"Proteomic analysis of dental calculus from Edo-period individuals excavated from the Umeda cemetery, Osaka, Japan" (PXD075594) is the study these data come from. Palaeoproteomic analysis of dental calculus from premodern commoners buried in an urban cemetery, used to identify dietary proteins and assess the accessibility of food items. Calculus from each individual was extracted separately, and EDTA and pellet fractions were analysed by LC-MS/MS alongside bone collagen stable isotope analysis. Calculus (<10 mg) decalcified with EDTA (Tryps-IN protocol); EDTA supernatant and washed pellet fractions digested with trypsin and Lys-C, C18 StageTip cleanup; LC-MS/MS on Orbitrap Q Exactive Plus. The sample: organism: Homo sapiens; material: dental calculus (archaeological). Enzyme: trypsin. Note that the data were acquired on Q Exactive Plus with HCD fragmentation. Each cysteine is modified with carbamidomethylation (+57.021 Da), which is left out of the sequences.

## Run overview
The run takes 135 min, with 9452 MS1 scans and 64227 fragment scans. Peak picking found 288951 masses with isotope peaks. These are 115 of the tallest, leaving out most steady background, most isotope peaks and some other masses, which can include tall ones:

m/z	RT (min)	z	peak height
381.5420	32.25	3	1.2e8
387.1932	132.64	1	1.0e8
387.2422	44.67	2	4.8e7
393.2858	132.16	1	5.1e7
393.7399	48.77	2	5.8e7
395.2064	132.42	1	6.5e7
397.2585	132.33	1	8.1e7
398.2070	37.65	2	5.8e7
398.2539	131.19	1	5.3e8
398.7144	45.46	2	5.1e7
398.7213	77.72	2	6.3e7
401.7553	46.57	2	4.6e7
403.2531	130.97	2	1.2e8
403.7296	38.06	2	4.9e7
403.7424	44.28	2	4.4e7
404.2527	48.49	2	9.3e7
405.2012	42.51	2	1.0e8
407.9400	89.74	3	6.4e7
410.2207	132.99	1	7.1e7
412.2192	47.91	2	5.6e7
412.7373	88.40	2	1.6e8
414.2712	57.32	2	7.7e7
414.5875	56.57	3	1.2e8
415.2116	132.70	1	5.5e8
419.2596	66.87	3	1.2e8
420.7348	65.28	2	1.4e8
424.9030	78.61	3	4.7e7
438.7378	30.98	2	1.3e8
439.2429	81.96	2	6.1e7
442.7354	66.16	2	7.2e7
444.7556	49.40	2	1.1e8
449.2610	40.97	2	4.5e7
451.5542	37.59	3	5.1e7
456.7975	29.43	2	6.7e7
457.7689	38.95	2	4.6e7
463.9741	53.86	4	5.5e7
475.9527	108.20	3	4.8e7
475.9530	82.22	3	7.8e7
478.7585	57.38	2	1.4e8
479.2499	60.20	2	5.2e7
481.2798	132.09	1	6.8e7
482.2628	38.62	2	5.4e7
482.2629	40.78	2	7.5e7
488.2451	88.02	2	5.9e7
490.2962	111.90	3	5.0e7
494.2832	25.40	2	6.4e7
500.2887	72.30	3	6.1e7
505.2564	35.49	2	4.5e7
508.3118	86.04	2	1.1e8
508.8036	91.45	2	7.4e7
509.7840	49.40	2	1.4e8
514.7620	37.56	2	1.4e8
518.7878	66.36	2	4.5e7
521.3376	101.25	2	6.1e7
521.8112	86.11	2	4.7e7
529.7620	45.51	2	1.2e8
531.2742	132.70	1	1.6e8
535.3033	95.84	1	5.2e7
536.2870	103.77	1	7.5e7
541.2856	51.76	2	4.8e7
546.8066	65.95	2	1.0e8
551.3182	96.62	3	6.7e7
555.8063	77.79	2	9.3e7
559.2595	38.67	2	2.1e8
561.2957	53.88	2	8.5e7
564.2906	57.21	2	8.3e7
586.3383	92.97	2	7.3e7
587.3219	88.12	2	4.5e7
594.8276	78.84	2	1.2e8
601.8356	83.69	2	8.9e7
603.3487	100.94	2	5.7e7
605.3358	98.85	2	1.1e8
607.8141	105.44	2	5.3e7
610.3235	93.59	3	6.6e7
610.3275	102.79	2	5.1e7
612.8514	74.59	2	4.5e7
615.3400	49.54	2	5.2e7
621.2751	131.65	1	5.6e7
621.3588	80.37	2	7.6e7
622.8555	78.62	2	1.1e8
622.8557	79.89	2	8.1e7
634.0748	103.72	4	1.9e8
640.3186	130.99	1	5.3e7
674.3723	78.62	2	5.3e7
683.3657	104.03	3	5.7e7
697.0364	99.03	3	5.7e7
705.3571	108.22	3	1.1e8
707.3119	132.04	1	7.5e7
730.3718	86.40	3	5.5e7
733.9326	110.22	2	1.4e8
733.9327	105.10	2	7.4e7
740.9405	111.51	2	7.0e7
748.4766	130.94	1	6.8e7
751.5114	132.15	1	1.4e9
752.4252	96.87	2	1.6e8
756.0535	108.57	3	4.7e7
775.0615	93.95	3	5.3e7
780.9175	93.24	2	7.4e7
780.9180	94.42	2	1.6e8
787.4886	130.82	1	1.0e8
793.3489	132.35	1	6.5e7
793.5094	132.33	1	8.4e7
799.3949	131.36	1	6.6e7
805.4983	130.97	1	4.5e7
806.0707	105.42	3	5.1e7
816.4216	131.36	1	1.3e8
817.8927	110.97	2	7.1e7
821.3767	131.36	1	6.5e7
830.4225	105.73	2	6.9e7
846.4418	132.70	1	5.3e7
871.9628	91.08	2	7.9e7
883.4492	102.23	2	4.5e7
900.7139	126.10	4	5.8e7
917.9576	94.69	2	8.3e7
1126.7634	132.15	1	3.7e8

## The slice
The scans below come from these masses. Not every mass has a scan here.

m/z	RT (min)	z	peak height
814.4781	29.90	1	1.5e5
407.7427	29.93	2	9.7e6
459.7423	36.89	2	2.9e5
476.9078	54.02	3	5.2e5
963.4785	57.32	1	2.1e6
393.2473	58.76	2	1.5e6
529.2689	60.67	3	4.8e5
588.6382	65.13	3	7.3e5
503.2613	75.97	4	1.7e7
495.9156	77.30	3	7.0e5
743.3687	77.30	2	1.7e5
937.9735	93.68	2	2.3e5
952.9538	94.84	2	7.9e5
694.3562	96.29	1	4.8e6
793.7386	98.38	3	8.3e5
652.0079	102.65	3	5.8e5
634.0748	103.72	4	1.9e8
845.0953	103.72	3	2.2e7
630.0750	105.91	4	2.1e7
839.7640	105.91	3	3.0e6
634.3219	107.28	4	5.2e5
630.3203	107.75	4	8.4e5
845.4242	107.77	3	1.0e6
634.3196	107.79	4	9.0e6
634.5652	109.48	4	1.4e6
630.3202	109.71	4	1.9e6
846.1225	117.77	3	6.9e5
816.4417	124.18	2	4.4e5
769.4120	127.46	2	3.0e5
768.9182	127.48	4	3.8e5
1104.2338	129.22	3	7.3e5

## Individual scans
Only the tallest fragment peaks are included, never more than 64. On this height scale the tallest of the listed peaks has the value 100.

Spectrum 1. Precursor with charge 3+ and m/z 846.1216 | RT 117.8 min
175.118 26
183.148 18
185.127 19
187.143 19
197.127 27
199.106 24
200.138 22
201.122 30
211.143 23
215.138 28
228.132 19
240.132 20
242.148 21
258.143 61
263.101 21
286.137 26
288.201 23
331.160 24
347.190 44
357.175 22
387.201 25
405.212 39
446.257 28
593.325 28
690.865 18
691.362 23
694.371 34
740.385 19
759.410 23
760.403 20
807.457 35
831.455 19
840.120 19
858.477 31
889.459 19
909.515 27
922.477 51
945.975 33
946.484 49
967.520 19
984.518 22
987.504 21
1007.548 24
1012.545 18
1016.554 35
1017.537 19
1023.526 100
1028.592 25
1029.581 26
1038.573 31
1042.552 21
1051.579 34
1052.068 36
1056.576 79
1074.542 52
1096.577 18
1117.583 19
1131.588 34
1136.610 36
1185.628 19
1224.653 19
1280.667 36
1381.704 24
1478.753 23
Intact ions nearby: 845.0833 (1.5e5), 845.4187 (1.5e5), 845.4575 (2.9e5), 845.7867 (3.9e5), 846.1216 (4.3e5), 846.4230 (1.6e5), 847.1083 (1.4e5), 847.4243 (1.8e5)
Leading candidate: FDGLAVRVPTPTGSLTDLTFVAEK selected as M+2
Reliability: near certain, 99%
Ions assigned:
- 347.19: y3
- 446.26: y4
- 593.33: y5
- 694.37: y6
- 807.46: y7
- 922.48: y8
- 1023.53: y9
- 1136.61: y10
- 1280.67: y12
- 1381.70: y13
- 691.36: y13++
- 1478.75: y14
- 1051.58: y20++
- 263.10: b2
- 759.41: b7
- 858.48: b8
- 1056.58: b10
- 258.14: y2-H2O
- 1007.55: y19-NH3++
- 1038.57: b10-H2O
- 690.87: b14-H2O++
- 185.13: internal LA
- 187.14: internal LT-CO
- 197.13: internal VP
- 199.11: internal PT
- 201.12: internal SL
- 215.14: internal LT
- 242.15: internal GLA
- 286.14: internal DGL
- 357.18: internal DGLA

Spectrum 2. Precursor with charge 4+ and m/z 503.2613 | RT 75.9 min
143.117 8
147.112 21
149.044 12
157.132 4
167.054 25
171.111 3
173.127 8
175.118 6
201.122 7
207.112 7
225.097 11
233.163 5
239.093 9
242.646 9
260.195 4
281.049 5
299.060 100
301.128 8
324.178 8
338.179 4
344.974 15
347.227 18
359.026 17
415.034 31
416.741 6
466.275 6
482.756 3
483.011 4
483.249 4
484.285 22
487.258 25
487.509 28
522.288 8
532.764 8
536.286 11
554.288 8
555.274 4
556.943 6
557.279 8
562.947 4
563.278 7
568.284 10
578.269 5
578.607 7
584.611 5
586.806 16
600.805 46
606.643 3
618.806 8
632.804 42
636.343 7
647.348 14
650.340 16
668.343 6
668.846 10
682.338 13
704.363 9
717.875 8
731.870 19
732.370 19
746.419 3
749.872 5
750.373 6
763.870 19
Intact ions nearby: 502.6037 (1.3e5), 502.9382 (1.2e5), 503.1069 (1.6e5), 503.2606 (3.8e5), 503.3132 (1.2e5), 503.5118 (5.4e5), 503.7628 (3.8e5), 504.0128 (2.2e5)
Leading candidate: IKEEFQ[+0.9840]FLQAQYHSLK
Reliability: long shot, 15%
Other contenders: IKEEFQFLQ[+0.9840]AQYHSLK [long shot, 10%]; IKEEFQFLQAQ[+0.9840]YHSLK [long shot, 10%]; none of these [likely, 65%]
Same sequence; the site is what is uncertain.
Ions assigned (best match):
- 147.11: y1
- 260.20: y2
- 347.23: y3
- 484.29: y4
- 242.65: y4++
- 647.35: b5
- 324.18: b5++
- 682.34: b11++
- 763.87: b12++
- 555.27: b13+++
- 466.28: y4-H2O
- 483.25: b4-NH3

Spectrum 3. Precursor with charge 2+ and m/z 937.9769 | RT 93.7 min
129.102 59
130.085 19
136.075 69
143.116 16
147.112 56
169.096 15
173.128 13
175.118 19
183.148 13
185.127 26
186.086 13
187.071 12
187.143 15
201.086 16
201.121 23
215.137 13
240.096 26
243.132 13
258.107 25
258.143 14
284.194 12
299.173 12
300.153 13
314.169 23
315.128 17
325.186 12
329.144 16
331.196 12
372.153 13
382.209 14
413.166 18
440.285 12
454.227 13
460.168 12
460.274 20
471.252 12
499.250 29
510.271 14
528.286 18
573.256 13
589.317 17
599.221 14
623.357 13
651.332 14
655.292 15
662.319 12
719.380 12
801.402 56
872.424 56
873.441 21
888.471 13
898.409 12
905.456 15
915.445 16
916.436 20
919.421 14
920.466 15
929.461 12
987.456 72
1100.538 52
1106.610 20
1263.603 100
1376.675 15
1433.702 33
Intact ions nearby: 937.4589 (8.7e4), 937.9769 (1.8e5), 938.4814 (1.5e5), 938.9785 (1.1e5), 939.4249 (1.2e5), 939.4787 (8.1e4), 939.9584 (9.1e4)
Leading candidate: LAQ[+0.9840]QGIYIDAPDEALEK
Reliability: near certain, 98%
Ions assigned:
- 147.11: y1
- 460.27: y4
- 589.32: y5
- 801.40: y7
- 872.42: y8
- 987.46: y9
- 1100.54: y10
- 1263.60: y11
- 1376.68: y12
- 1433.70: y13
- 185.13: b2
- 314.17: b3
- 499.25: b5
- 888.47: b8
- 129.10: y1-H2O
- 130.09: y1-NH3
- 258.14: y2-H2O
- 471.25: a5
- 929.46: precursor-NH3++
- 169.10: internal AP
- 186.09: internal QG
- 187.07: internal DA
- 201.09: internal AQ[+0.9840]
- 215.14: internal LE-CO
- 243.13: internal LE
- 258.11: internal Q[+0.9840]Q
- 300.15: internal IDA
- 315.13: internal Q[+0.9840]QG
- 329.14: internal AQ[+0.9840]Q
- 413.17: internal APDE
- 655.29: internal PDEALE
- 136.08: imm Y

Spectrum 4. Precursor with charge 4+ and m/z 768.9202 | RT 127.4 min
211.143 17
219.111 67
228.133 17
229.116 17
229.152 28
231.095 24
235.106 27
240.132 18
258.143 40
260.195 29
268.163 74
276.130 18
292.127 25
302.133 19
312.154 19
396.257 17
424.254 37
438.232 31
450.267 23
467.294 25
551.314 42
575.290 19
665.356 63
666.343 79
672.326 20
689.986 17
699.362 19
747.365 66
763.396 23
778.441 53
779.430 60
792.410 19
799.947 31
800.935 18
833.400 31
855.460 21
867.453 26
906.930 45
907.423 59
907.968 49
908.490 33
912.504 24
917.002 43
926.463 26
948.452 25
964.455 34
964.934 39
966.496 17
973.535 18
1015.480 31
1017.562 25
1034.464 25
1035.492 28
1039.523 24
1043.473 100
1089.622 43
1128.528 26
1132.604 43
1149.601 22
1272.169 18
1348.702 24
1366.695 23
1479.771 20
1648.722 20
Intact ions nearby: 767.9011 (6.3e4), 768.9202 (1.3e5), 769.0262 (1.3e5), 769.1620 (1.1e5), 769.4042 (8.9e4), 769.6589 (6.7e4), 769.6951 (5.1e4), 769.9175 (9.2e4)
Leading candidate: AKPAVPFGGIYRLIDFSLSNM[+15.9949]INSGFLK selected as M+1
Reliability: very likely, 85%
Other contenders: none of these [long shot, 15%]
Ions assigned:
- 260.20: y2
- 551.31: y5
- 665.36: y6
- 778.44: y7
- 1039.52: y9
- 907.97: y16++
- 467.29: b5
- 799.95: b15++
- 917.00: b17++
- 973.54: b18++
- 450.27: b5-NH3
- 908.49: b17-NH3++
- 228.13: internal GGI
- 268.16: internal PAV
- 292.13: internal SGF
- 396.26: internal KPAV

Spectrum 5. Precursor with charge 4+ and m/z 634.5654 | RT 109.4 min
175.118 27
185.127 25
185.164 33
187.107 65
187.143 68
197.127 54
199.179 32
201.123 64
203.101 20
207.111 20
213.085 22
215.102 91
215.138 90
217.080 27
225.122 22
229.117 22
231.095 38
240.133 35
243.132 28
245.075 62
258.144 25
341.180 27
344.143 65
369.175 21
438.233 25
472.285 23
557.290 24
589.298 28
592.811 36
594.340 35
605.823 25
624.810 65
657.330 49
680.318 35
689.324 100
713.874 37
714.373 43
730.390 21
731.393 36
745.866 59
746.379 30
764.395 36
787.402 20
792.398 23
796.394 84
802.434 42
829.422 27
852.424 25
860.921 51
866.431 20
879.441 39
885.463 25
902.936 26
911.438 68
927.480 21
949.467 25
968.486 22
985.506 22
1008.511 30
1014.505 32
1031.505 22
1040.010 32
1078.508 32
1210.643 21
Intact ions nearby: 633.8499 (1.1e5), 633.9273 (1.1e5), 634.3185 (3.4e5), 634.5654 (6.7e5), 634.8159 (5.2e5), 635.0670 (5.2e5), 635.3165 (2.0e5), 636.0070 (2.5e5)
Leading candidate: VN[+0.9840]Q[+0.9840]IGSLTETLEAVEM[+15.9949]AHRAGYK
Reliability: very likely, 95%
Ions assigned:
- 438.23: y4
- 594.34: y5
- 731.39: y6
- 802.43: y7
- 949.47: y8
- 1078.51: y9
- 589.30: y10++
- 624.81: y11++
- 689.32: y12++
- 745.87: y13++
- 796.39: y14++
- 860.92: y15++
- 911.44: y16++
- 1040.01: y19++
- 215.10: b2
- 344.14: b3
- 714.37: b7
- 885.46: y8-CH4SO
- 1014.51: y9-CH4SO
- 557.29: y10-CH4SO++
- 592.81: y11-CH4SO++
- 657.33: y12-CH4SO++
- 680.32: y12-H2O++
- 713.87: y13-CH4SO++
- 764.40: y14-CH4SO++
- 787.40: y14-H2O++
- 879.44: y16-CH4SO++
- 902.94: y16-NH3++
- 1031.51: y19-NH3++
- 187.11: a2
- 187.14: internal LT-CO
- 197.13: internal LT-H2O
- 201.12: internal SL
- 203.10: internal TE-CO
- 213.09: internal TE-H2O
- 215.14: internal LT
- 217.08: internal N[+0.9840]Q[+0.9840]-CO
- 229.12: internal VE
- 231.10: internal TE
- 240.13: internal IGS-H2O
- 243.13: internal Q[+0.9840]I
- 245.08: internal N[+0.9840]Q[+0.9840]
- 258.14: internal IGS

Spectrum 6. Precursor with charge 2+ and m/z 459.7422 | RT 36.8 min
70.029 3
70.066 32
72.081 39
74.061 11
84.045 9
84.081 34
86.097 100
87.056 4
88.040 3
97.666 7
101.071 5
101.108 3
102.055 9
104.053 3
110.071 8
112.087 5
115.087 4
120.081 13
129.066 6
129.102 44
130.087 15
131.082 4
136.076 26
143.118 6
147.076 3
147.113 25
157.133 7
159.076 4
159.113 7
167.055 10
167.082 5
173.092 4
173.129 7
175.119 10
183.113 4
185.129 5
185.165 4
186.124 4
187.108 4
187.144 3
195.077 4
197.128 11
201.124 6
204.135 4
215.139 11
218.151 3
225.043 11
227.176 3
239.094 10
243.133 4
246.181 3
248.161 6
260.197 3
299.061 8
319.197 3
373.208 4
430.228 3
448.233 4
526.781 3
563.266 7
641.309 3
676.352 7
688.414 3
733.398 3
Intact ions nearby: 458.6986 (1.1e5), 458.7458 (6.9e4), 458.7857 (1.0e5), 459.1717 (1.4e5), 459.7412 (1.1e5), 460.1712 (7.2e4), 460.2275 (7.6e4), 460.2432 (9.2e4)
Leading candidate: EILN[+0.9840]EATK
Reliability: very likely, 90%
Ions assigned:
- 147.11: y1
- 248.16: y2
- 319.20: y3
- 563.27: y5
- 676.35: y6
- 243.13: b2
- 129.10: y1-H2O
- 130.09: y1-NH3
- 430.23: y4-H2O
- 102.06: a1
- 215.14: a2
- 74.06: imm T
- 84.05: imm E-H2O
- 84.08: imm K-NH3
- 86.10: imm L/I
- 101.11: imm K

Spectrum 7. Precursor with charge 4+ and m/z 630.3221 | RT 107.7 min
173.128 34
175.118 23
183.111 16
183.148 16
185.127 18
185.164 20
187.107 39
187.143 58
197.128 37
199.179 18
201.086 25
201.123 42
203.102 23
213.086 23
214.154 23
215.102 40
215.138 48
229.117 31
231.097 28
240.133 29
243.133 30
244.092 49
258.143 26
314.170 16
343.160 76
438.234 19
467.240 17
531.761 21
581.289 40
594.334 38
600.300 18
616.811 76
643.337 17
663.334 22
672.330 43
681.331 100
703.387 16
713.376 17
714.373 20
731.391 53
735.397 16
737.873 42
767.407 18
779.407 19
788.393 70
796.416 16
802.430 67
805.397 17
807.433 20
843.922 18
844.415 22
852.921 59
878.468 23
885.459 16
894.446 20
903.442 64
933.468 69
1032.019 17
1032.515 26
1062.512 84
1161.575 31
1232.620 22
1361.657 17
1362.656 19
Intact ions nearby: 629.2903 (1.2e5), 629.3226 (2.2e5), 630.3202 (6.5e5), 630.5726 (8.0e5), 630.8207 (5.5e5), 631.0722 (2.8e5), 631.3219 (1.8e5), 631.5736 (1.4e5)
Compared with scan 5, this peptide measures about 16.97 Da lighter. Recurring here: that scan's b2, y4, y5, y6 and y7.
Leading candidate: VN[+0.9840]QIGSLTETLEAVEMAHRAGYK
Reliability: very likely, 95%
Ions assigned:
- 438.23: y4
- 594.33: y5
- 731.39: y6
- 802.43: y7
- 933.47: y8
- 467.24: y8++
- 1062.51: y9
- 531.76: y9++
- 1161.58: y10
- 581.29: y10++
- 1232.62: y11
- 616.81: y11++
- 1361.66: y12
- 681.33: y12++
- 737.87: y13++
- 788.39: y14++
- 852.92: y15++
- 903.44: y16++
- 1032.02: y19++
- 215.10: b2
- 343.16: b3
- 600.30: b6
- 713.38: b7
- 714.37: y6-NH3
- 672.33: y12-H2O++
- 843.92: y15-H2O++
- 844.42: y15-NH3++
- 894.45: y16-H2O++
- 796.42: b8-H2O
- 1032.52: b19-NH3++
- 187.11: a2
- 173.13: internal SL-CO
- 183.11: internal SL-H2O
- 187.14: internal LT-CO
- 197.13: internal LT-H2O
- 201.09: internal EA
- 201.12: internal SL
- 203.10: internal TE-CO
- 213.09: internal TE-H2O
- 215.14: internal LT
- 229.12: internal VE
- 231.10: internal TE
- 240.13: internal IGS-H2O
- 243.13: internal LE
- 244.09: internal N[+0.9840]Q
- 258.14: internal IGS
- 314.17: internal LEA
- 1362.66: y12 M+1

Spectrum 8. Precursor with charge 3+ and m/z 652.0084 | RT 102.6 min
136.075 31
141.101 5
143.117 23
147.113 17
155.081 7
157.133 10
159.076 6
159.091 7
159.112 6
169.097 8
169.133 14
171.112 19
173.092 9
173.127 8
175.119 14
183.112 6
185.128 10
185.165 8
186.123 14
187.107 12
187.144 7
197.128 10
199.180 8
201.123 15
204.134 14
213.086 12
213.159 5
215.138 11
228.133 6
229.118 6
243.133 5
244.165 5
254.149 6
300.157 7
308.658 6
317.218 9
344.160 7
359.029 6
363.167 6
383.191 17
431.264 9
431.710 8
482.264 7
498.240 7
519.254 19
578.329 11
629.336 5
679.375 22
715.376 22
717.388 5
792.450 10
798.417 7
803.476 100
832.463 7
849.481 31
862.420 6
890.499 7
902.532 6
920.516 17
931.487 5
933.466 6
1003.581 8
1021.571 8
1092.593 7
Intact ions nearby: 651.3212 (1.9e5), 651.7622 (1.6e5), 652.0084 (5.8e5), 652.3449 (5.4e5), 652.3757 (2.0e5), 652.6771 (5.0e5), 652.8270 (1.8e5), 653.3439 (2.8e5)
Leading candidate: GKADFPVM[+15.9949]ATAGLTFNLGK
Reliability: near certain, 99%
Ions assigned:
- 147.11: y1
- 204.13: y2
- 317.22: y3
- 159.11: y3++
- 431.26: y4
- 578.33: y5
- 679.38: y6
- 792.45: y7
- 849.48: y8
- 920.52: y9
- 1021.57: y10
- 1092.59: y11
- 186.12: b2
- 519.25: b5
- 308.66: b6++
- 715.38: b7
- 862.42: b8
- 431.71: b8++
- 187.11: y2-NH3
- 832.46: y8-NH3
- 169.10: b2-NH3
- 798.42: b8-CH4SO
- 344.16: internal PVM[+15.9949]
- 363.17: internal TFN

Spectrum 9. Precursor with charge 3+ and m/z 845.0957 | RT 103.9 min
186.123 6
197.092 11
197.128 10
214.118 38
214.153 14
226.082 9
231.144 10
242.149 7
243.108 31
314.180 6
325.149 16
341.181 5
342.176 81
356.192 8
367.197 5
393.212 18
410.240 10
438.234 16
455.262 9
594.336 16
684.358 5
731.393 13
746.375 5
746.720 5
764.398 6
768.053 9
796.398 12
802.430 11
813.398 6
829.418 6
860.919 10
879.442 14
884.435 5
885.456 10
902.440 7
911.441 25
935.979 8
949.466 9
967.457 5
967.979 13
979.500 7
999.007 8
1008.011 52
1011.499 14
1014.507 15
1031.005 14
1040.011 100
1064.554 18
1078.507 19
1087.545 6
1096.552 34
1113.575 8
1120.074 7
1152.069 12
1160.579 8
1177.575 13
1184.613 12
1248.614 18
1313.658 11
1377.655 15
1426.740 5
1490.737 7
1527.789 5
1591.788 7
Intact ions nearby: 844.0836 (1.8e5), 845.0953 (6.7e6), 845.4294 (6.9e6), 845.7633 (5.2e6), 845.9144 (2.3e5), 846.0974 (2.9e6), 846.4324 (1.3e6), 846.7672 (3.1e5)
Against scan 5, the neutral mass is about 1.97 Da lighter. The peaks in common include scan 5's y6, y7, y8, y9, y14++, y15++, y16++ and y19++. Shifted by that mass: scan 5's b3 to 342.18.
Leading candidate: VNQIGSLTETLEAVEM[+15.9949]AHRAGYK
Reliability: near certain, 99%
Ions assigned:
- 367.20: y3
- 438.23: y4
- 594.34: y5
- 731.39: y6
- 802.43: y7
- 949.47: y8
- 1078.51: y9
- 1177.58: y10
- 1248.61: y11
- 1377.66: y12
- 1490.74: y13
- 1591.79: y14
- 796.40: y14++
- 860.92: y15++
- 911.44: y16++
- 967.98: y17++
- 1011.50: y18++
- 1040.01: y19++
- 1096.55: y20++
- 1160.58: y21++
- 214.12: b2
- 342.18: b3
- 455.26: b4
- 1014.51: y9-CH4SO
- 1113.58: y10-CH4SO
- 1184.61: y11-CH4SO
- 1313.66: y12-CH4SO
- 1426.74: y13-CH4SO
- 1527.79: y14-CH4SO
- 764.40: y14-CH4SO++
- 879.44: y16-CH4SO++
- 902.44: y16-H2O++
- 935.98: y17-CH4SO++
- 979.50: y18-CH4SO++
- 1008.01: y19-CH4SO++
- 1031.01: y19-H2O++
- 1064.55: y20-CH4SO++
- 1087.55: y20-H2O++
- 1152.07: y21-NH3++
- 197.09: b2-NH3
- 325.15: b3-NH3
- 186.12: a2
- 314.18: a3
- 214.15: internal QI-CO
- 242.15: internal QI
- 243.11: internal NQ
- 356.19: internal NQI

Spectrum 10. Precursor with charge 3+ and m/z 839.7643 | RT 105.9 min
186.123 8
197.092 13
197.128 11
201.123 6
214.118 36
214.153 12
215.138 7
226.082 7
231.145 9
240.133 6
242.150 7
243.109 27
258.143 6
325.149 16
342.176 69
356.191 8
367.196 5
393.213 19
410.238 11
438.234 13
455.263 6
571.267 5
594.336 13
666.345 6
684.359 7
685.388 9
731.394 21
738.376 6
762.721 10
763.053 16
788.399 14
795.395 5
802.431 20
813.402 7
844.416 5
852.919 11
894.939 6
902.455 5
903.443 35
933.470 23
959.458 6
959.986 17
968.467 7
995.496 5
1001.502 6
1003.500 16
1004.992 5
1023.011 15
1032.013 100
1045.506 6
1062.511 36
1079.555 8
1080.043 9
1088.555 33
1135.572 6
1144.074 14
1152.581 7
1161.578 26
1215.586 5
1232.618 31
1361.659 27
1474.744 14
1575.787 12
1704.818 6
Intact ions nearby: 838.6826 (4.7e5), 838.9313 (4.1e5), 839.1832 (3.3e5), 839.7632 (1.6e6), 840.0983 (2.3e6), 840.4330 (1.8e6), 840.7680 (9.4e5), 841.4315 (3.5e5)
Relative to scan 7, the neutral mass is about 0.99 Da lighter. The peaks in common include scan 7's y9, y10, y11, y12, y14++, y15++, y16++ and y19++. Shifted by that mass: scan 7's b2 to 214.12, b3 to 342.18.
Leading candidate: VNQIGSLTETLEAVEMAHRAGYK
Reliability: near certain, 99%
Ions assigned:
- 367.20: y3
- 438.23: y4
- 594.34: y5
- 731.39: y6
- 802.43: y7
- 933.47: y8
- 1062.51: y9
- 1161.58: y10
- 1232.62: y11
- 1361.66: y12
- 1474.74: y13
- 1575.79: y14
- 788.40: y14++
- 1704.82: y15
- 852.92: y15++
- 903.44: y16++
- 959.99: y17++
- 1003.50: y18++
- 1032.01: y19++
- 1088.56: y20++
- 1152.58: y21++
- 214.12: b2
- 342.18: b3
- 455.26: b4
- 1215.59: y11-NH3
- 1023.01: y19-H2O++
- 1079.56: y20-H2O++
- 1080.04: y20-NH3++
- 1144.07: y21-NH3++
- 197.09: b2-NH3
- 325.15: b3-NH3
- 186.12: a2
- 197.13: internal LT-H2O
- 201.12: internal SL
- 214.15: internal QI-CO
- 215.14: internal LT
- 240.13: internal IGS-H2O
- 242.15: internal QI
- 243.11: internal NQ
- 258.14: internal IGS
- 356.19: internal NQI

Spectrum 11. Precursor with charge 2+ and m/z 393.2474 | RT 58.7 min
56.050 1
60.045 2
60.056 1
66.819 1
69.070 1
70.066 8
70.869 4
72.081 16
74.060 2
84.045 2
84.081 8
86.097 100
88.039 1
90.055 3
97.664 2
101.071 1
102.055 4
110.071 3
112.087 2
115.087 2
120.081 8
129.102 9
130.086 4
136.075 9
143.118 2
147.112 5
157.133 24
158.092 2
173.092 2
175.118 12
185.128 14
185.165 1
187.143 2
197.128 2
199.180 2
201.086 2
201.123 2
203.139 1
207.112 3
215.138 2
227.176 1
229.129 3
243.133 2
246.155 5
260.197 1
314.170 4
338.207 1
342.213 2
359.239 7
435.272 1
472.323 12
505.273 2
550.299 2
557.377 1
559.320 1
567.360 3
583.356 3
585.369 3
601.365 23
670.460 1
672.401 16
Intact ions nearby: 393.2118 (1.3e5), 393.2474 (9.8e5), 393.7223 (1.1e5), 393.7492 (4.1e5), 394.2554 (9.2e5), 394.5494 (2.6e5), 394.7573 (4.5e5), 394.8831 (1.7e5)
Leading candidate: LAELLAR
Reliability: near certain, 99%
Ions assigned:
- 175.12: y1
- 246.16: y2
- 359.24: y3
- 472.32: y4
- 601.37: y5
- 672.40: y6
- 185.13: b2
- 314.17: b3
- 158.09: y1-NH3
- 229.13: y2-NH3
- 342.21: y3-NH3
- 583.36: y5-H2O
- 157.13: a2
- 173.09: internal AE-CO
- 199.18: internal LL-CO
- 201.09: internal AE
- 215.14: internal EL-CO
- 227.18: internal LL
- 243.13: internal EL
- 84.05: imm E-H2O
- 86.10: imm L/I
- 102.06: imm E
- 112.09: imm R-NH3

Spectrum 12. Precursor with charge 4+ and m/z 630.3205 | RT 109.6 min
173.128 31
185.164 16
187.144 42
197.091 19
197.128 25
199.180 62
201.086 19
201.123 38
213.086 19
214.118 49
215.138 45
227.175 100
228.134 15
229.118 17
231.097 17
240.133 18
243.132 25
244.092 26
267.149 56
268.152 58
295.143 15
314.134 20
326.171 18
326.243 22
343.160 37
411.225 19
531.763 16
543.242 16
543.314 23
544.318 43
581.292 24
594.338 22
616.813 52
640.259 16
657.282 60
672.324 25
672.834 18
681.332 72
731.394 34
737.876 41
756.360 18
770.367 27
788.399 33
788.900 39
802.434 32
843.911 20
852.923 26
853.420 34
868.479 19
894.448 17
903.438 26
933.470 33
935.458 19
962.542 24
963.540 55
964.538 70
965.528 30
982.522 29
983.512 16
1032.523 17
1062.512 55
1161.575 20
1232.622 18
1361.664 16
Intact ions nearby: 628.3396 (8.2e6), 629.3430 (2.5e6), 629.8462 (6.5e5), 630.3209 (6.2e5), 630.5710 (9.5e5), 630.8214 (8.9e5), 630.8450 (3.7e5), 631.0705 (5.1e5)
Same precursor as scan 7, but 2 min later. A modification may sit on another residue here, which would move the fragments between the two sites. Shared peaks include scan 7's y11, y11++, y12, y12++, y13++, y14++, y15++ and y16++.
Leading candidate: VNQ[+0.9840]IGSLTETLEAVEMAHRAGYK
Reliability: near certain, 98%
Ions assigned:
- 594.34: y5
- 731.39: y6
- 802.43: y7
- 268.15: y7+++
- 933.47: y8
- 1062.51: y9
- 531.76: y9++
- 1161.58: y10
- 581.29: y10++
- 1232.62: y11
- 616.81: y11++
- 1361.66: y12
- 681.33: y12++
- 737.88: y13++
- 788.40: y14++
- 852.92: y15++
- 903.44: y16++
- 214.12: b2
- 343.16: b3
- 672.32: y12-H2O++
- 672.83: y12-NH3++
- 843.91: y15-H2O++
- 894.45: y16-H2O++
- 197.09: b2-NH3
- 1032.52: b19-NH3++
- 788.90: y14++ M+1
- 853.42: y15++ M+1

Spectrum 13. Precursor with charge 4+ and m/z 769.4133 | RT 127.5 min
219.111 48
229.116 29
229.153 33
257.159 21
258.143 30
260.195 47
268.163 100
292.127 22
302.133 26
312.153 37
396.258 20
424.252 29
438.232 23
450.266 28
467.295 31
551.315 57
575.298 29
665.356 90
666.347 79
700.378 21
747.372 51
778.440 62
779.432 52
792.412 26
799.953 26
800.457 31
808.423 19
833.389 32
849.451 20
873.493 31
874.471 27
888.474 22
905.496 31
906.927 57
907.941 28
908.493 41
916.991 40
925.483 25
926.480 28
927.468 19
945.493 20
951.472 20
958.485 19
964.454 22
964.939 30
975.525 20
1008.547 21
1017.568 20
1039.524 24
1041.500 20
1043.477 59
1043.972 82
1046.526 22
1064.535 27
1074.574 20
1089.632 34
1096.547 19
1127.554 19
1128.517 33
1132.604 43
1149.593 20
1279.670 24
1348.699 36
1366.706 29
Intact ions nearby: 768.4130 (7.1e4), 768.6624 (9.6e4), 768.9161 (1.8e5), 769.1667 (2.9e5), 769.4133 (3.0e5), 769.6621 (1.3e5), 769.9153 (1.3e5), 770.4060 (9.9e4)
Leading candidate: AKPAVPFGGIYRLIDFSLSN[+0.9840]M[+15.9949]INSGFLK selected as M+2
Reliability: very likely, 85%
Other contenders: none of these [long shot, 15%]
Ions assigned:
- 260.20: y2
- 551.32: y5
- 665.36: y6
- 778.44: y7
- 925.48: y8
- 958.49: y26+++
- 467.30: b5
- 799.95: b15++
- 873.49: b16++
- 916.99: b17++
- 1074.57: b20++
- 450.27: b5-NH3
- 808.42: b9-NH3
- 908.49: b17-NH3++
- 1008.55: b19-NH3++
- 268.16: internal PAV
- 292.13: internal SGF
- 396.26: internal KPAV
- 800.46: b15++ M+1
- 926.48: y8 M+1

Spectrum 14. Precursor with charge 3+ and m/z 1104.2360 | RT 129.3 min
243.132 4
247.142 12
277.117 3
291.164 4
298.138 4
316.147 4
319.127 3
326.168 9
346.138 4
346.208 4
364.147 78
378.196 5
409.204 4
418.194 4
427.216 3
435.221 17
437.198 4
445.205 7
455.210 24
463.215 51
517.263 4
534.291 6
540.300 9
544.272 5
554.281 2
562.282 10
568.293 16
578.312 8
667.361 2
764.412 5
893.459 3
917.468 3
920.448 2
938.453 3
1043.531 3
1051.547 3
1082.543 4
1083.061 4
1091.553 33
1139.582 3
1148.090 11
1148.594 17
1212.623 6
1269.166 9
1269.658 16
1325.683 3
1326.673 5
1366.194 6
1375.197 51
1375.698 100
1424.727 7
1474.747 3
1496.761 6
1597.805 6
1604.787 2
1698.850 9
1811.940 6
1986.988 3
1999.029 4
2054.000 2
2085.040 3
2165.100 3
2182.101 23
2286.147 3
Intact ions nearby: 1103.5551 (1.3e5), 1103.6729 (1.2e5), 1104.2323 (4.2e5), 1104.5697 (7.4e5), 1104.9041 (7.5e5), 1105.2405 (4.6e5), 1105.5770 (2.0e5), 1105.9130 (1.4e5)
Leading candidate: SEFVVPDLELPSWLTTGNYRIESVLSSSGK
Reliability: near certain, 99%
Ions assigned:
- 291.16: y3
- 378.20: y4
- 578.31: y6
- 764.41: y8
- 893.46: y9
- 1325.68: y12
- 1496.76: y14
- 1597.81: y15
- 1698.85: y16
- 1811.94: y17
- 2085.04: y19
- 2182.10: y20
- 1091.55: y20++
- 1148.09: y21++
- 1212.62: y22++
- 1269.17: y23++
- 1326.67: y24++
- 1375.20: y25++
- 1424.73: y26++
- 364.15: b3
- 463.22: b4
- 562.28: b5
- 1082.54: y20-H2O++
- 1139.58: y21-NH3++
- 1366.19: y25-H2O++
- 346.14: b3-H2O
- 445.21: b4-H2O
- 544.27: b5-H2O
- 435.22: a4
- 534.29: a5
- 243.13: internal LE
- 247.14: internal FV
- 277.12: internal EF
- 298.14: internal ESV-H2O
- 316.15: internal ESV
- 326.17: internal PDL
- 346.21: internal FVV
- 427.22: internal ELPS
- 455.21: internal PDLE
- 568.29: internal PDLEL
- 1148.59: y21++ M+1
- 1269.66: y23++ M+1
- 1375.70: y25++ M+1

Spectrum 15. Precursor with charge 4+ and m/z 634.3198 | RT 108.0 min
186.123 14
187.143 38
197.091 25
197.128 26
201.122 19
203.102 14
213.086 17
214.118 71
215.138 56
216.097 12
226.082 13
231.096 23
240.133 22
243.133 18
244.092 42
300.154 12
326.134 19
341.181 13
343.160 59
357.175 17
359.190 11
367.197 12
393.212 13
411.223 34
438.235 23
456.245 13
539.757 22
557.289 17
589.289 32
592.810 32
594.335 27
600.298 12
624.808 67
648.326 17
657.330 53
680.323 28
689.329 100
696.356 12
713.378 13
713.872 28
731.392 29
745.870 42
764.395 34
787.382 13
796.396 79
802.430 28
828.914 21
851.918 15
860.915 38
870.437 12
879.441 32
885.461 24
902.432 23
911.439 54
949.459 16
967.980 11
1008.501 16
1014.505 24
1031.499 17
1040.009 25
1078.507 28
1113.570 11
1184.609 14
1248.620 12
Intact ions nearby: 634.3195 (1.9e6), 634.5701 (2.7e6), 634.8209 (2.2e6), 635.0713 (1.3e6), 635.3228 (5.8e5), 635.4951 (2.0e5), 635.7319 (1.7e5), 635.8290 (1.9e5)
Relative to scan 5, the neutral mass is about 0.98 Da lighter. The peaks in common include that scan's y10++, y11++, y12++, y13++, y14++, y15++, y16++ and y19++. Moved by the same mass: that scan's b2 to 214.12, b3 to 343.16, b7 to 713.38.
Leading candidate: VNQ[+0.9840]IGSLTETLEAVEM[+15.9949]AHRAGYK
Reliability: near certain, 98%
Ions assigned:
- 367.20: y3
- 438.24: y4
- 594.34: y5
- 731.39: y6
- 802.43: y7
- 949.46: y8
- 1078.51: y9
- 539.76: y9++
- 589.29: y10++
- 1248.62: y11
- 624.81: y11++
- 689.33: y12++
- 745.87: y13++
- 796.40: y14++
- 860.92: y15++
- 911.44: y16++
- 967.98: y17++
- 1040.01: y19++
- 214.12: b2
- 343.16: b3
- 456.25: b4
- 600.30: b6
- 713.38: b7
- 885.46: y8-CH4SO
- 1014.51: y9-CH4SO
- 1113.57: y10-CH4SO
- 557.29: y10-CH4SO++
- 1184.61: y11-CH4SO
- 592.81: y11-CH4SO++
- 657.33: y12-CH4SO++
- 680.32: y12-H2O++
- 713.87: y13-CH4SO++
- 764.40: y14-CH4SO++
- 787.38: y14-H2O++
- 828.91: y15-CH4SO++
- 851.92: y15-H2O++
- 879.44: y16-CH4SO++
- 902.43: y16-H2O++
- 1031.50: y19-NH3++
- 197.09: b2-NH3
- 326.13: b3-NH3
- 696.36: b7-NH3
- 186.12: a2
- 187.14: internal LT-CO
- 197.13: internal LT-H2O
- 201.12: internal SL
- 203.10: internal TE-CO
- 213.09: internal TE-H2O
- 215.14: internal LT
- 216.10: internal NQ[+0.9840]-CO
- 231.10: internal TE
- 243.13: internal Q[+0.9840]I
- 244.09: internal NQ[+0.9840]
- 300.15: internal Q[+0.9840]IG
- 357.18: internal NQ[+0.9840]I
- 359.19: internal GSLT

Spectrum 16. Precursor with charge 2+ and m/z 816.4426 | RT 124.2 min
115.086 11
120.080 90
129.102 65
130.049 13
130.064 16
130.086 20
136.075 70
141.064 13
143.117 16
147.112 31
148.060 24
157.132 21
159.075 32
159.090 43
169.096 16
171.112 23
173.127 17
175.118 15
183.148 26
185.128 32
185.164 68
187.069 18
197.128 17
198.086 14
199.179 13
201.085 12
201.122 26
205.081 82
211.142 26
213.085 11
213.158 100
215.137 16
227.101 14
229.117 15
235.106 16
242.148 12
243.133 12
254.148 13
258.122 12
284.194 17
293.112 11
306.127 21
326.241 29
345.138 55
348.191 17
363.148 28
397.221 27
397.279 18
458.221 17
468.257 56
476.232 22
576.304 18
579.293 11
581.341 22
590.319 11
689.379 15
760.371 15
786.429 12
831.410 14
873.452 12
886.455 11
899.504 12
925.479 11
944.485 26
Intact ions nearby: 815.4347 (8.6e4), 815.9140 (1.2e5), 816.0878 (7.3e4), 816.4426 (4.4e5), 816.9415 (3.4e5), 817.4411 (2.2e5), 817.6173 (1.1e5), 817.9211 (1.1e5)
Leading candidate: IVIAYEPIWAIGTGE
Reliability: very likely, 90%
Ions assigned:
- 148.06: y1
- 205.08: y2
- 306.13: y3
- 363.15: y4
- 476.23: y5
- 213.16: b2
- 326.24: b3
- 397.28: b4
- 689.38: b6
- 786.43: b7
- 130.05: y1-H2O
- 187.07: y2-H2O
- 345.14: y4-H2O
- 458.22: y5-H2O
- 925.48: y9-H2O
- 185.16: a2
- 141.06: internal GT-H2O
- 143.12: internal IG-CO
- 157.13: internal IA-CO
- 159.08: internal GT
- 171.11: internal IG
- 183.15: internal PI-CO
- 185.13: internal IA
- 211.14: internal PI
- 227.10: internal EP
- 235.11: internal AY
- 242.15: internal AIG
- 258.12: internal WA
- 284.19: internal VIA
- 293.11: internal YE
- 348.19: internal IAY
- 397.22: internal PIW
- 468.26: internal PIWA
- 581.34: internal PIWAI
- 136.08: imm Y
- 159.09: imm W

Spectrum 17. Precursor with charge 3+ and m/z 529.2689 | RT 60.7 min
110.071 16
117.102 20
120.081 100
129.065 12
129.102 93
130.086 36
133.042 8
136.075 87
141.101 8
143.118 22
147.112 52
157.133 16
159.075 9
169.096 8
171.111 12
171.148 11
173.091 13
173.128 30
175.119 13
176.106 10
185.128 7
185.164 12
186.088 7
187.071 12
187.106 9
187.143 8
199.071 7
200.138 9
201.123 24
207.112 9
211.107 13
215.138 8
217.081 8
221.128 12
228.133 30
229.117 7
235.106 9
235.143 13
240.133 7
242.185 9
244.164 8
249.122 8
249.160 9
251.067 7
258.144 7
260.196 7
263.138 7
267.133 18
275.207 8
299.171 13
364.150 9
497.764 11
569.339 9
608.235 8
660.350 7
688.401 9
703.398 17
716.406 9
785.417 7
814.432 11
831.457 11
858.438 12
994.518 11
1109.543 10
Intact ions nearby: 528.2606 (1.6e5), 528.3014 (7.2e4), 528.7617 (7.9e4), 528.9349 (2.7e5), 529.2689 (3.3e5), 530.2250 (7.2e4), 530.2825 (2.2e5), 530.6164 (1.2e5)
Leading candidate: VQFTDYQDAELKK selected as M+1
Reliability: near certain, 99%
Ions assigned:
- 147.11: y1
- 275.21: y2
- 703.40: y6
- 831.46: y7
- 994.52: y8
- 497.76: y8++
- 1109.54: y9
- 228.13: b2
- 129.10: y1-H2O
- 130.09: y1-NH3
- 814.43: y7-NH3
- 211.11: b2-NH3
- 200.14: a2
- 364.15: internal FTD
- 120.08: imm F
- 136.08: imm Y

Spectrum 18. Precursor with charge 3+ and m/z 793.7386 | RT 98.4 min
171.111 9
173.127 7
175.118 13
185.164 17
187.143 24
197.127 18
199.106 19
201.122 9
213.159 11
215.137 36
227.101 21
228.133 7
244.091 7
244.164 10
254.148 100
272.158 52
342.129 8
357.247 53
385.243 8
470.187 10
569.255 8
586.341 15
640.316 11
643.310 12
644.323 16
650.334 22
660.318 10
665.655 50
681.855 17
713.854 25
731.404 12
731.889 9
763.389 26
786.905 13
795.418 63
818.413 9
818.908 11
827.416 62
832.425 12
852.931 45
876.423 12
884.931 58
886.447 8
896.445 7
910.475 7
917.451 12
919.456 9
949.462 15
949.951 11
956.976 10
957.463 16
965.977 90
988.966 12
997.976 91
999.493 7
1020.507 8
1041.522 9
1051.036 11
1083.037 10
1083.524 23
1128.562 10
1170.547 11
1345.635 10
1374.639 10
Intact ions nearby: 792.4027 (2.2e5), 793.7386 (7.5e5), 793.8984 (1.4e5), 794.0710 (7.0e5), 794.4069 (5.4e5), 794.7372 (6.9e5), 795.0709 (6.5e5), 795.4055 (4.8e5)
Leading candidate: ITGLPEN[+0.9840]QVFGSGTVLDTARM[+15.9949]R
Reliability: very likely, 95%
Ions assigned:
- 175.12: y1
- 650.33: y5
- 640.32: y12++
- 713.85: y13++
- 763.39: y14++
- 827.42: y15++
- 884.93: y16++
- 997.98: y18++
- 1083.04: y20++
- 215.14: b2
- 272.16: b3
- 385.24: b4
- 586.34: y5-CH4SO
- 681.86: y13-CH4SO++
- 795.42: y15-CH4SO++
- 818.41: y15-H2O++
- 818.91: y15-NH3++
- 852.93: y16-CH4SO++
- 876.42: y16-NH3++
- 965.98: y18-CH4SO++
- 988.97: y18-H2O++
- 1051.04: y20-CH4SO++
- 197.13: b2-H2O
- 254.15: b3-H2O
- 1083.52: b10-NH3
- 187.14: a2
- 244.16: a3
- 357.25: a4
- 171.11: internal GL
- 173.13: internal TV-CO
- 185.16: internal VL-CO
- 199.11: internal PE-CO
- 201.12: internal TV
- 213.16: internal VL
- 227.10: internal PE
- 228.13: internal QV
- 244.09: internal N[+0.9840]Q
- 342.13: internal PEN[+0.9840]
- 470.19: internal PEN[+0.9840]Q
- 569.26: internal PEN[+0.9840]QV

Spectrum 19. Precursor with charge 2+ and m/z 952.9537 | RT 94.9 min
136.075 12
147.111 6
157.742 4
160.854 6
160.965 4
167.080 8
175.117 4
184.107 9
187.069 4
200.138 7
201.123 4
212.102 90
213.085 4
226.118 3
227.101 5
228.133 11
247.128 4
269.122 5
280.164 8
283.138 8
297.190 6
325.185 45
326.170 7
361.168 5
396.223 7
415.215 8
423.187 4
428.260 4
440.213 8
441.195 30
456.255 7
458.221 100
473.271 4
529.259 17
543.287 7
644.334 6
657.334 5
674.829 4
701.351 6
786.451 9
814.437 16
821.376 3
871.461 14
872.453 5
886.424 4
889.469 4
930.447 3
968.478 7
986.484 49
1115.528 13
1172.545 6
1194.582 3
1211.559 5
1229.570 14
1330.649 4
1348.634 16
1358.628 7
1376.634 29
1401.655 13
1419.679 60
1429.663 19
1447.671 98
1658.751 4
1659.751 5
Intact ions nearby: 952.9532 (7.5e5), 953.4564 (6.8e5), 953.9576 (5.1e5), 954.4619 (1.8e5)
Leading candidate: ERGLSTGLGDEGGFAPNLD
Reliability: near certain, 99%
Ions assigned:
- 247.13: y2
- 361.17: y3
- 458.22: y4
- 529.26: y5
- 456.26: b4
- 543.29: b5
- 644.33: b6
- 701.35: b7
- 814.44: b8
- 871.46: b9
- 986.48: b10
- 1115.53: b11
- 1172.55: b12
- 1229.57: b13
- 1376.63: b14
- 1447.67: b15
- 1658.75: b17
- 886.42: b18++
- 440.21: y4-H2O
- 441.20: y4-NH3
- 269.12: b2-NH3
- 968.48: b10-H2O
- 1211.56: b13-H2O
- 1358.63: b14-H2O
- 1429.66: b15-H2O
- 821.38: b17-NH3++
- 428.26: a4
- 1348.63: a14
- 1419.68: a15
- 184.11: internal PN-CO
- 187.07: internal EG
- 200.14: internal NL-CO
- 201.12: internal LS
- 212.10: internal PN
- 228.13: internal NL
- 283.14: internal APN
- 325.19: internal PNL
- 396.22: internal APNL
- 1659.75: b17 M+1

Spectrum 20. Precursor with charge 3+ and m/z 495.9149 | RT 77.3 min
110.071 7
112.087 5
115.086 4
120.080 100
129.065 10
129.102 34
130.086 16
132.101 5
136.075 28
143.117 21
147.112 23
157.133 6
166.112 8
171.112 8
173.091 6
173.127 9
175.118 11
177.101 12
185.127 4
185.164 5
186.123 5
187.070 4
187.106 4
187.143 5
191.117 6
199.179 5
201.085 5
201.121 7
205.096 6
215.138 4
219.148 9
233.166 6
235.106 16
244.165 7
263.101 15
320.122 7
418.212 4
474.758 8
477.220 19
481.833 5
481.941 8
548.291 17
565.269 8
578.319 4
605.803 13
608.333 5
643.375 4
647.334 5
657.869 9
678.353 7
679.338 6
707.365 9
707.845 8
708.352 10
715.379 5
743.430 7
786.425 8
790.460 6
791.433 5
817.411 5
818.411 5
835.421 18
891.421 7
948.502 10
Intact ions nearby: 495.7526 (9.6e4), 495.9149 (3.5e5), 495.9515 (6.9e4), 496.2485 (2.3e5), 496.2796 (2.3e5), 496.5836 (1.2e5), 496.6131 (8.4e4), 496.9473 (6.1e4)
Leading candidate: AGFDFLQERTSSK
Reliability: near certain, 99%
Ions assigned:
- 147.11: y1
- 578.32: y5
- 707.37: y6
- 835.42: y7
- 418.21: y7++
- 948.50: y8
- 474.76: y8++
- 548.29: y9++
- 605.80: y10++
- 679.34: y11++
- 707.85: y12++
- 129.07: b2
- 129.10: y1-H2O
- 130.09: y1-NH3
- 817.41: y7-H2O
- 320.12: internal GFD
- 112.09: imm R-NH3
- 120.08: imm F
- 708.35: y12++ M+1
- 818.41: y7-H2O M+1

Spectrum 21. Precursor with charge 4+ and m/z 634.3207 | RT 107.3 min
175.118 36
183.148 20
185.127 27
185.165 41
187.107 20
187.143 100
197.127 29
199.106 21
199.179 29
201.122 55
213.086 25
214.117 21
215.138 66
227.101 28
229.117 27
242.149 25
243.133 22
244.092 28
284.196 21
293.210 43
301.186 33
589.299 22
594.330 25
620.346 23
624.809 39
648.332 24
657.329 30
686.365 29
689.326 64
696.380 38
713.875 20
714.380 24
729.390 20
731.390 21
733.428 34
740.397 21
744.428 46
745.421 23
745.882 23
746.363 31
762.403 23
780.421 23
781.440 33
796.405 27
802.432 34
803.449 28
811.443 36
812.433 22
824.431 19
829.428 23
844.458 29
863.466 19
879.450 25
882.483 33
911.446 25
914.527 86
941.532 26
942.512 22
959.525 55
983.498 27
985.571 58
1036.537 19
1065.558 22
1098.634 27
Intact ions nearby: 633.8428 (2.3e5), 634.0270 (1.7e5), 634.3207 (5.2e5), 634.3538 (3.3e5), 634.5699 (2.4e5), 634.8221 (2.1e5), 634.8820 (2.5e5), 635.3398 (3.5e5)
Leading candidate: VNQIGSLTETLEAVEM[+15.9949]AHRAGYK selected as M+1
Reliability: toss-up, 40%
Other contenders: VNQ[+0.9840]IGSLTETLEAVEM[+15.9949]AHRAGYK [long shot, 35%]; VN[+0.9840]QIGSLTETLEAVEM[+15.9949]AHRAGYK [long shot, 10%]; none of these [long shot, 15%]
Ions assigned (best match):
- 594.33: y5
- 731.39: y6
- 802.43: y7
- 589.30: y10++
- 624.81: y11++
- 689.33: y12++
- 745.88: y13++
- 796.41: y14++
- 911.45: y16++
- 214.12: b2
- 714.38: y6-NH3
- 657.33: y12-CH4SO++
- 713.88: y13-CH4SO++

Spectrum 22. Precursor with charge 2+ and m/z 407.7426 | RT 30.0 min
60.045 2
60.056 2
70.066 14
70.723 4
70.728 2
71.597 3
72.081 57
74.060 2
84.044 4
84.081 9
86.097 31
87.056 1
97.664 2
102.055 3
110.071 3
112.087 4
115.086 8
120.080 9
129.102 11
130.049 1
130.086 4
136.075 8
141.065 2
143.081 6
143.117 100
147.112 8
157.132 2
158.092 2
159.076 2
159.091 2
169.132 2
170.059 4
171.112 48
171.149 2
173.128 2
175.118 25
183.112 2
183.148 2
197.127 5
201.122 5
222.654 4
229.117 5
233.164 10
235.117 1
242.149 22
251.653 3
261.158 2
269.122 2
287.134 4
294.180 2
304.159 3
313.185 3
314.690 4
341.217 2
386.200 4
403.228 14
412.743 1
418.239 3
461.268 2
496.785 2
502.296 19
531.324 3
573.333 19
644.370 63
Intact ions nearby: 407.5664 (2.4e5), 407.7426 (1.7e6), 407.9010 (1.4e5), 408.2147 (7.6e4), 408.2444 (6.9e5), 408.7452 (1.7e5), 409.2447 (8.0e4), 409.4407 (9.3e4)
Leading candidate: AVAAVVER
Reliability: near certain, 99%
Ions assigned:
- 175.12: y1
- 304.16: y2
- 403.23: y3
- 502.30: y4
- 251.65: y4++
- 573.33: y5
- 644.37: y6
- 171.11: b2
- 242.15: b3
- 313.19: b4
- 158.09: y1-NH3
- 287.13: y2-NH3
- 386.20: y3-NH3
- 143.12: a2
- 115.09: internal AA-CO
- 143.08: internal AA
- 201.12: internal VE-CO
- 229.12: internal VE
- 341.22: internal VAAV
- 72.08: imm V
- 84.04: imm E-H2O
- 102.06: imm E
- 112.09: imm R-NH3

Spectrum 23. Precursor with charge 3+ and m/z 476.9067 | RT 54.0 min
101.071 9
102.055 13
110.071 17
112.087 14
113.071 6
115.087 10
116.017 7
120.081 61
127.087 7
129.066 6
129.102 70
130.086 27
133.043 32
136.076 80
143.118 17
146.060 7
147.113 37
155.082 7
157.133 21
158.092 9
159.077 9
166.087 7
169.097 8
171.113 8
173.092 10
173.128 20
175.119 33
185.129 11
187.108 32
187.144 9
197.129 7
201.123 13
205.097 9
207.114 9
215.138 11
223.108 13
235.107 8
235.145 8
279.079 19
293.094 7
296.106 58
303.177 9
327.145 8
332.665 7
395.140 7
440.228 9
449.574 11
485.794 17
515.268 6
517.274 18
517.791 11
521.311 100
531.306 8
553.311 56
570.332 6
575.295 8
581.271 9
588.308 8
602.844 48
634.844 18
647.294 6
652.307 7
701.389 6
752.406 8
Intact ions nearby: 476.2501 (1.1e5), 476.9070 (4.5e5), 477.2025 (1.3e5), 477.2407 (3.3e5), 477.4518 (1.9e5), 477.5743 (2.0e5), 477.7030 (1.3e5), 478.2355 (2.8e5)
Leading candidate: CYALRIASTM[+15.9949]AR
Reliability: near certain, 99%
Ions assigned:
- 175.12: y1
- 581.27: y5
- 652.31: y6
- 517.79: y9++
- 553.31: y10++
- 634.84: y11++
- 395.14: b3
- 332.67: b5++
- 158.09: y1-NH3
- 517.27: y5-CH4SO
- 588.31: y6-CH4SO
- 701.39: y7-CH4SO
- 485.79: y9-CH4SO++
- 521.31: y10-CH4SO++
- 602.84: y11-CH4SO++
- 647.29: b5-NH3
- 133.04: a1
- 296.11: a2
- 112.09: imm R-NH3
- 136.08: imm Y

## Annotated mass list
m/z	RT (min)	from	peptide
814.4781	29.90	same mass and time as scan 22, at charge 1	AVAAVVER
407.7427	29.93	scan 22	AVAAVVER
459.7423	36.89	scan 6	EILN[+0.9840]EATK
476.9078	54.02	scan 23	CYALRIASTM[+15.9949]AR
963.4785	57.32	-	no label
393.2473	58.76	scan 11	LAELLAR
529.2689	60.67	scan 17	VQFTDYQDAELKK selected as M+1
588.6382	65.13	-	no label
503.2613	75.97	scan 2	IKEEFQ[+0.9840]FLQAQYHSLK (only a guess)
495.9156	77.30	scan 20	AGFDFLQERTSSK
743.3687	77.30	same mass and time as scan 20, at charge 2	AGFDFLQERTSSK
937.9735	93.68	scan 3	LAQ[+0.9840]QGIYIDAPDEALEK
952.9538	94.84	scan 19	ERGLSTGLGDEGGFAPNLD
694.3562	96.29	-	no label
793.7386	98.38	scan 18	ITGLPEN[+0.9840]QVFGSGTVLDTARM[+15.9949]R
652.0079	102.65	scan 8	GKADFPVM[+15.9949]ATAGLTFNLGK
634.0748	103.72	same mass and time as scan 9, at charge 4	VNQIGSLTETLEAVEM[+15.9949]AHRAGYK
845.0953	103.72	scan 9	VNQIGSLTETLEAVEM[+15.9949]AHRAGYK
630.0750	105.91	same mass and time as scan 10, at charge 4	VNQIGSLTETLEAVEMAHRAGYK
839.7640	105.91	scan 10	VNQIGSLTETLEAVEMAHRAGYK
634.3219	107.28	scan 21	VNQIGSLTETLEAVEM[+15.9949]AHRAGYK selected as M+1 (modification uncertain)
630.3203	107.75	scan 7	VN[+0.9840]QIGSLTETLEAVEMAHRAGYK
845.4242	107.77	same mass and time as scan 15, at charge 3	VNQ[+0.9840]IGSLTETLEAVEM[+15.9949]AHRAGYK
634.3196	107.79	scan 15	VNQ[+0.9840]IGSLTETLEAVEM[+15.9949]AHRAGYK
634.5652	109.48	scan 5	VN[+0.9840]Q[+0.9840]IGSLTETLEAVEM[+15.9949]AHRAGYK
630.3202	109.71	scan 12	VNQ[+0.9840]IGSLTETLEAVEMAHRAGYK
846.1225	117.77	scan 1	FDGLAVRVPTPTGSLTDLTFVAEK selected as M+2
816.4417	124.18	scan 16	IVIAYEPIWAIGTGE
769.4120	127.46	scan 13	AKPAVPFGGIYRLIDFSLSN[+0.9840]M[+15.9949]INSGFLK selected as M+2
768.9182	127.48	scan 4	AKPAVPFGGIYRLIDFSLSNM[+15.9949]INSGFLK selected as M+1
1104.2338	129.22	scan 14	SEFVVPDLELPSWLTTGNYRIESVLSSSGK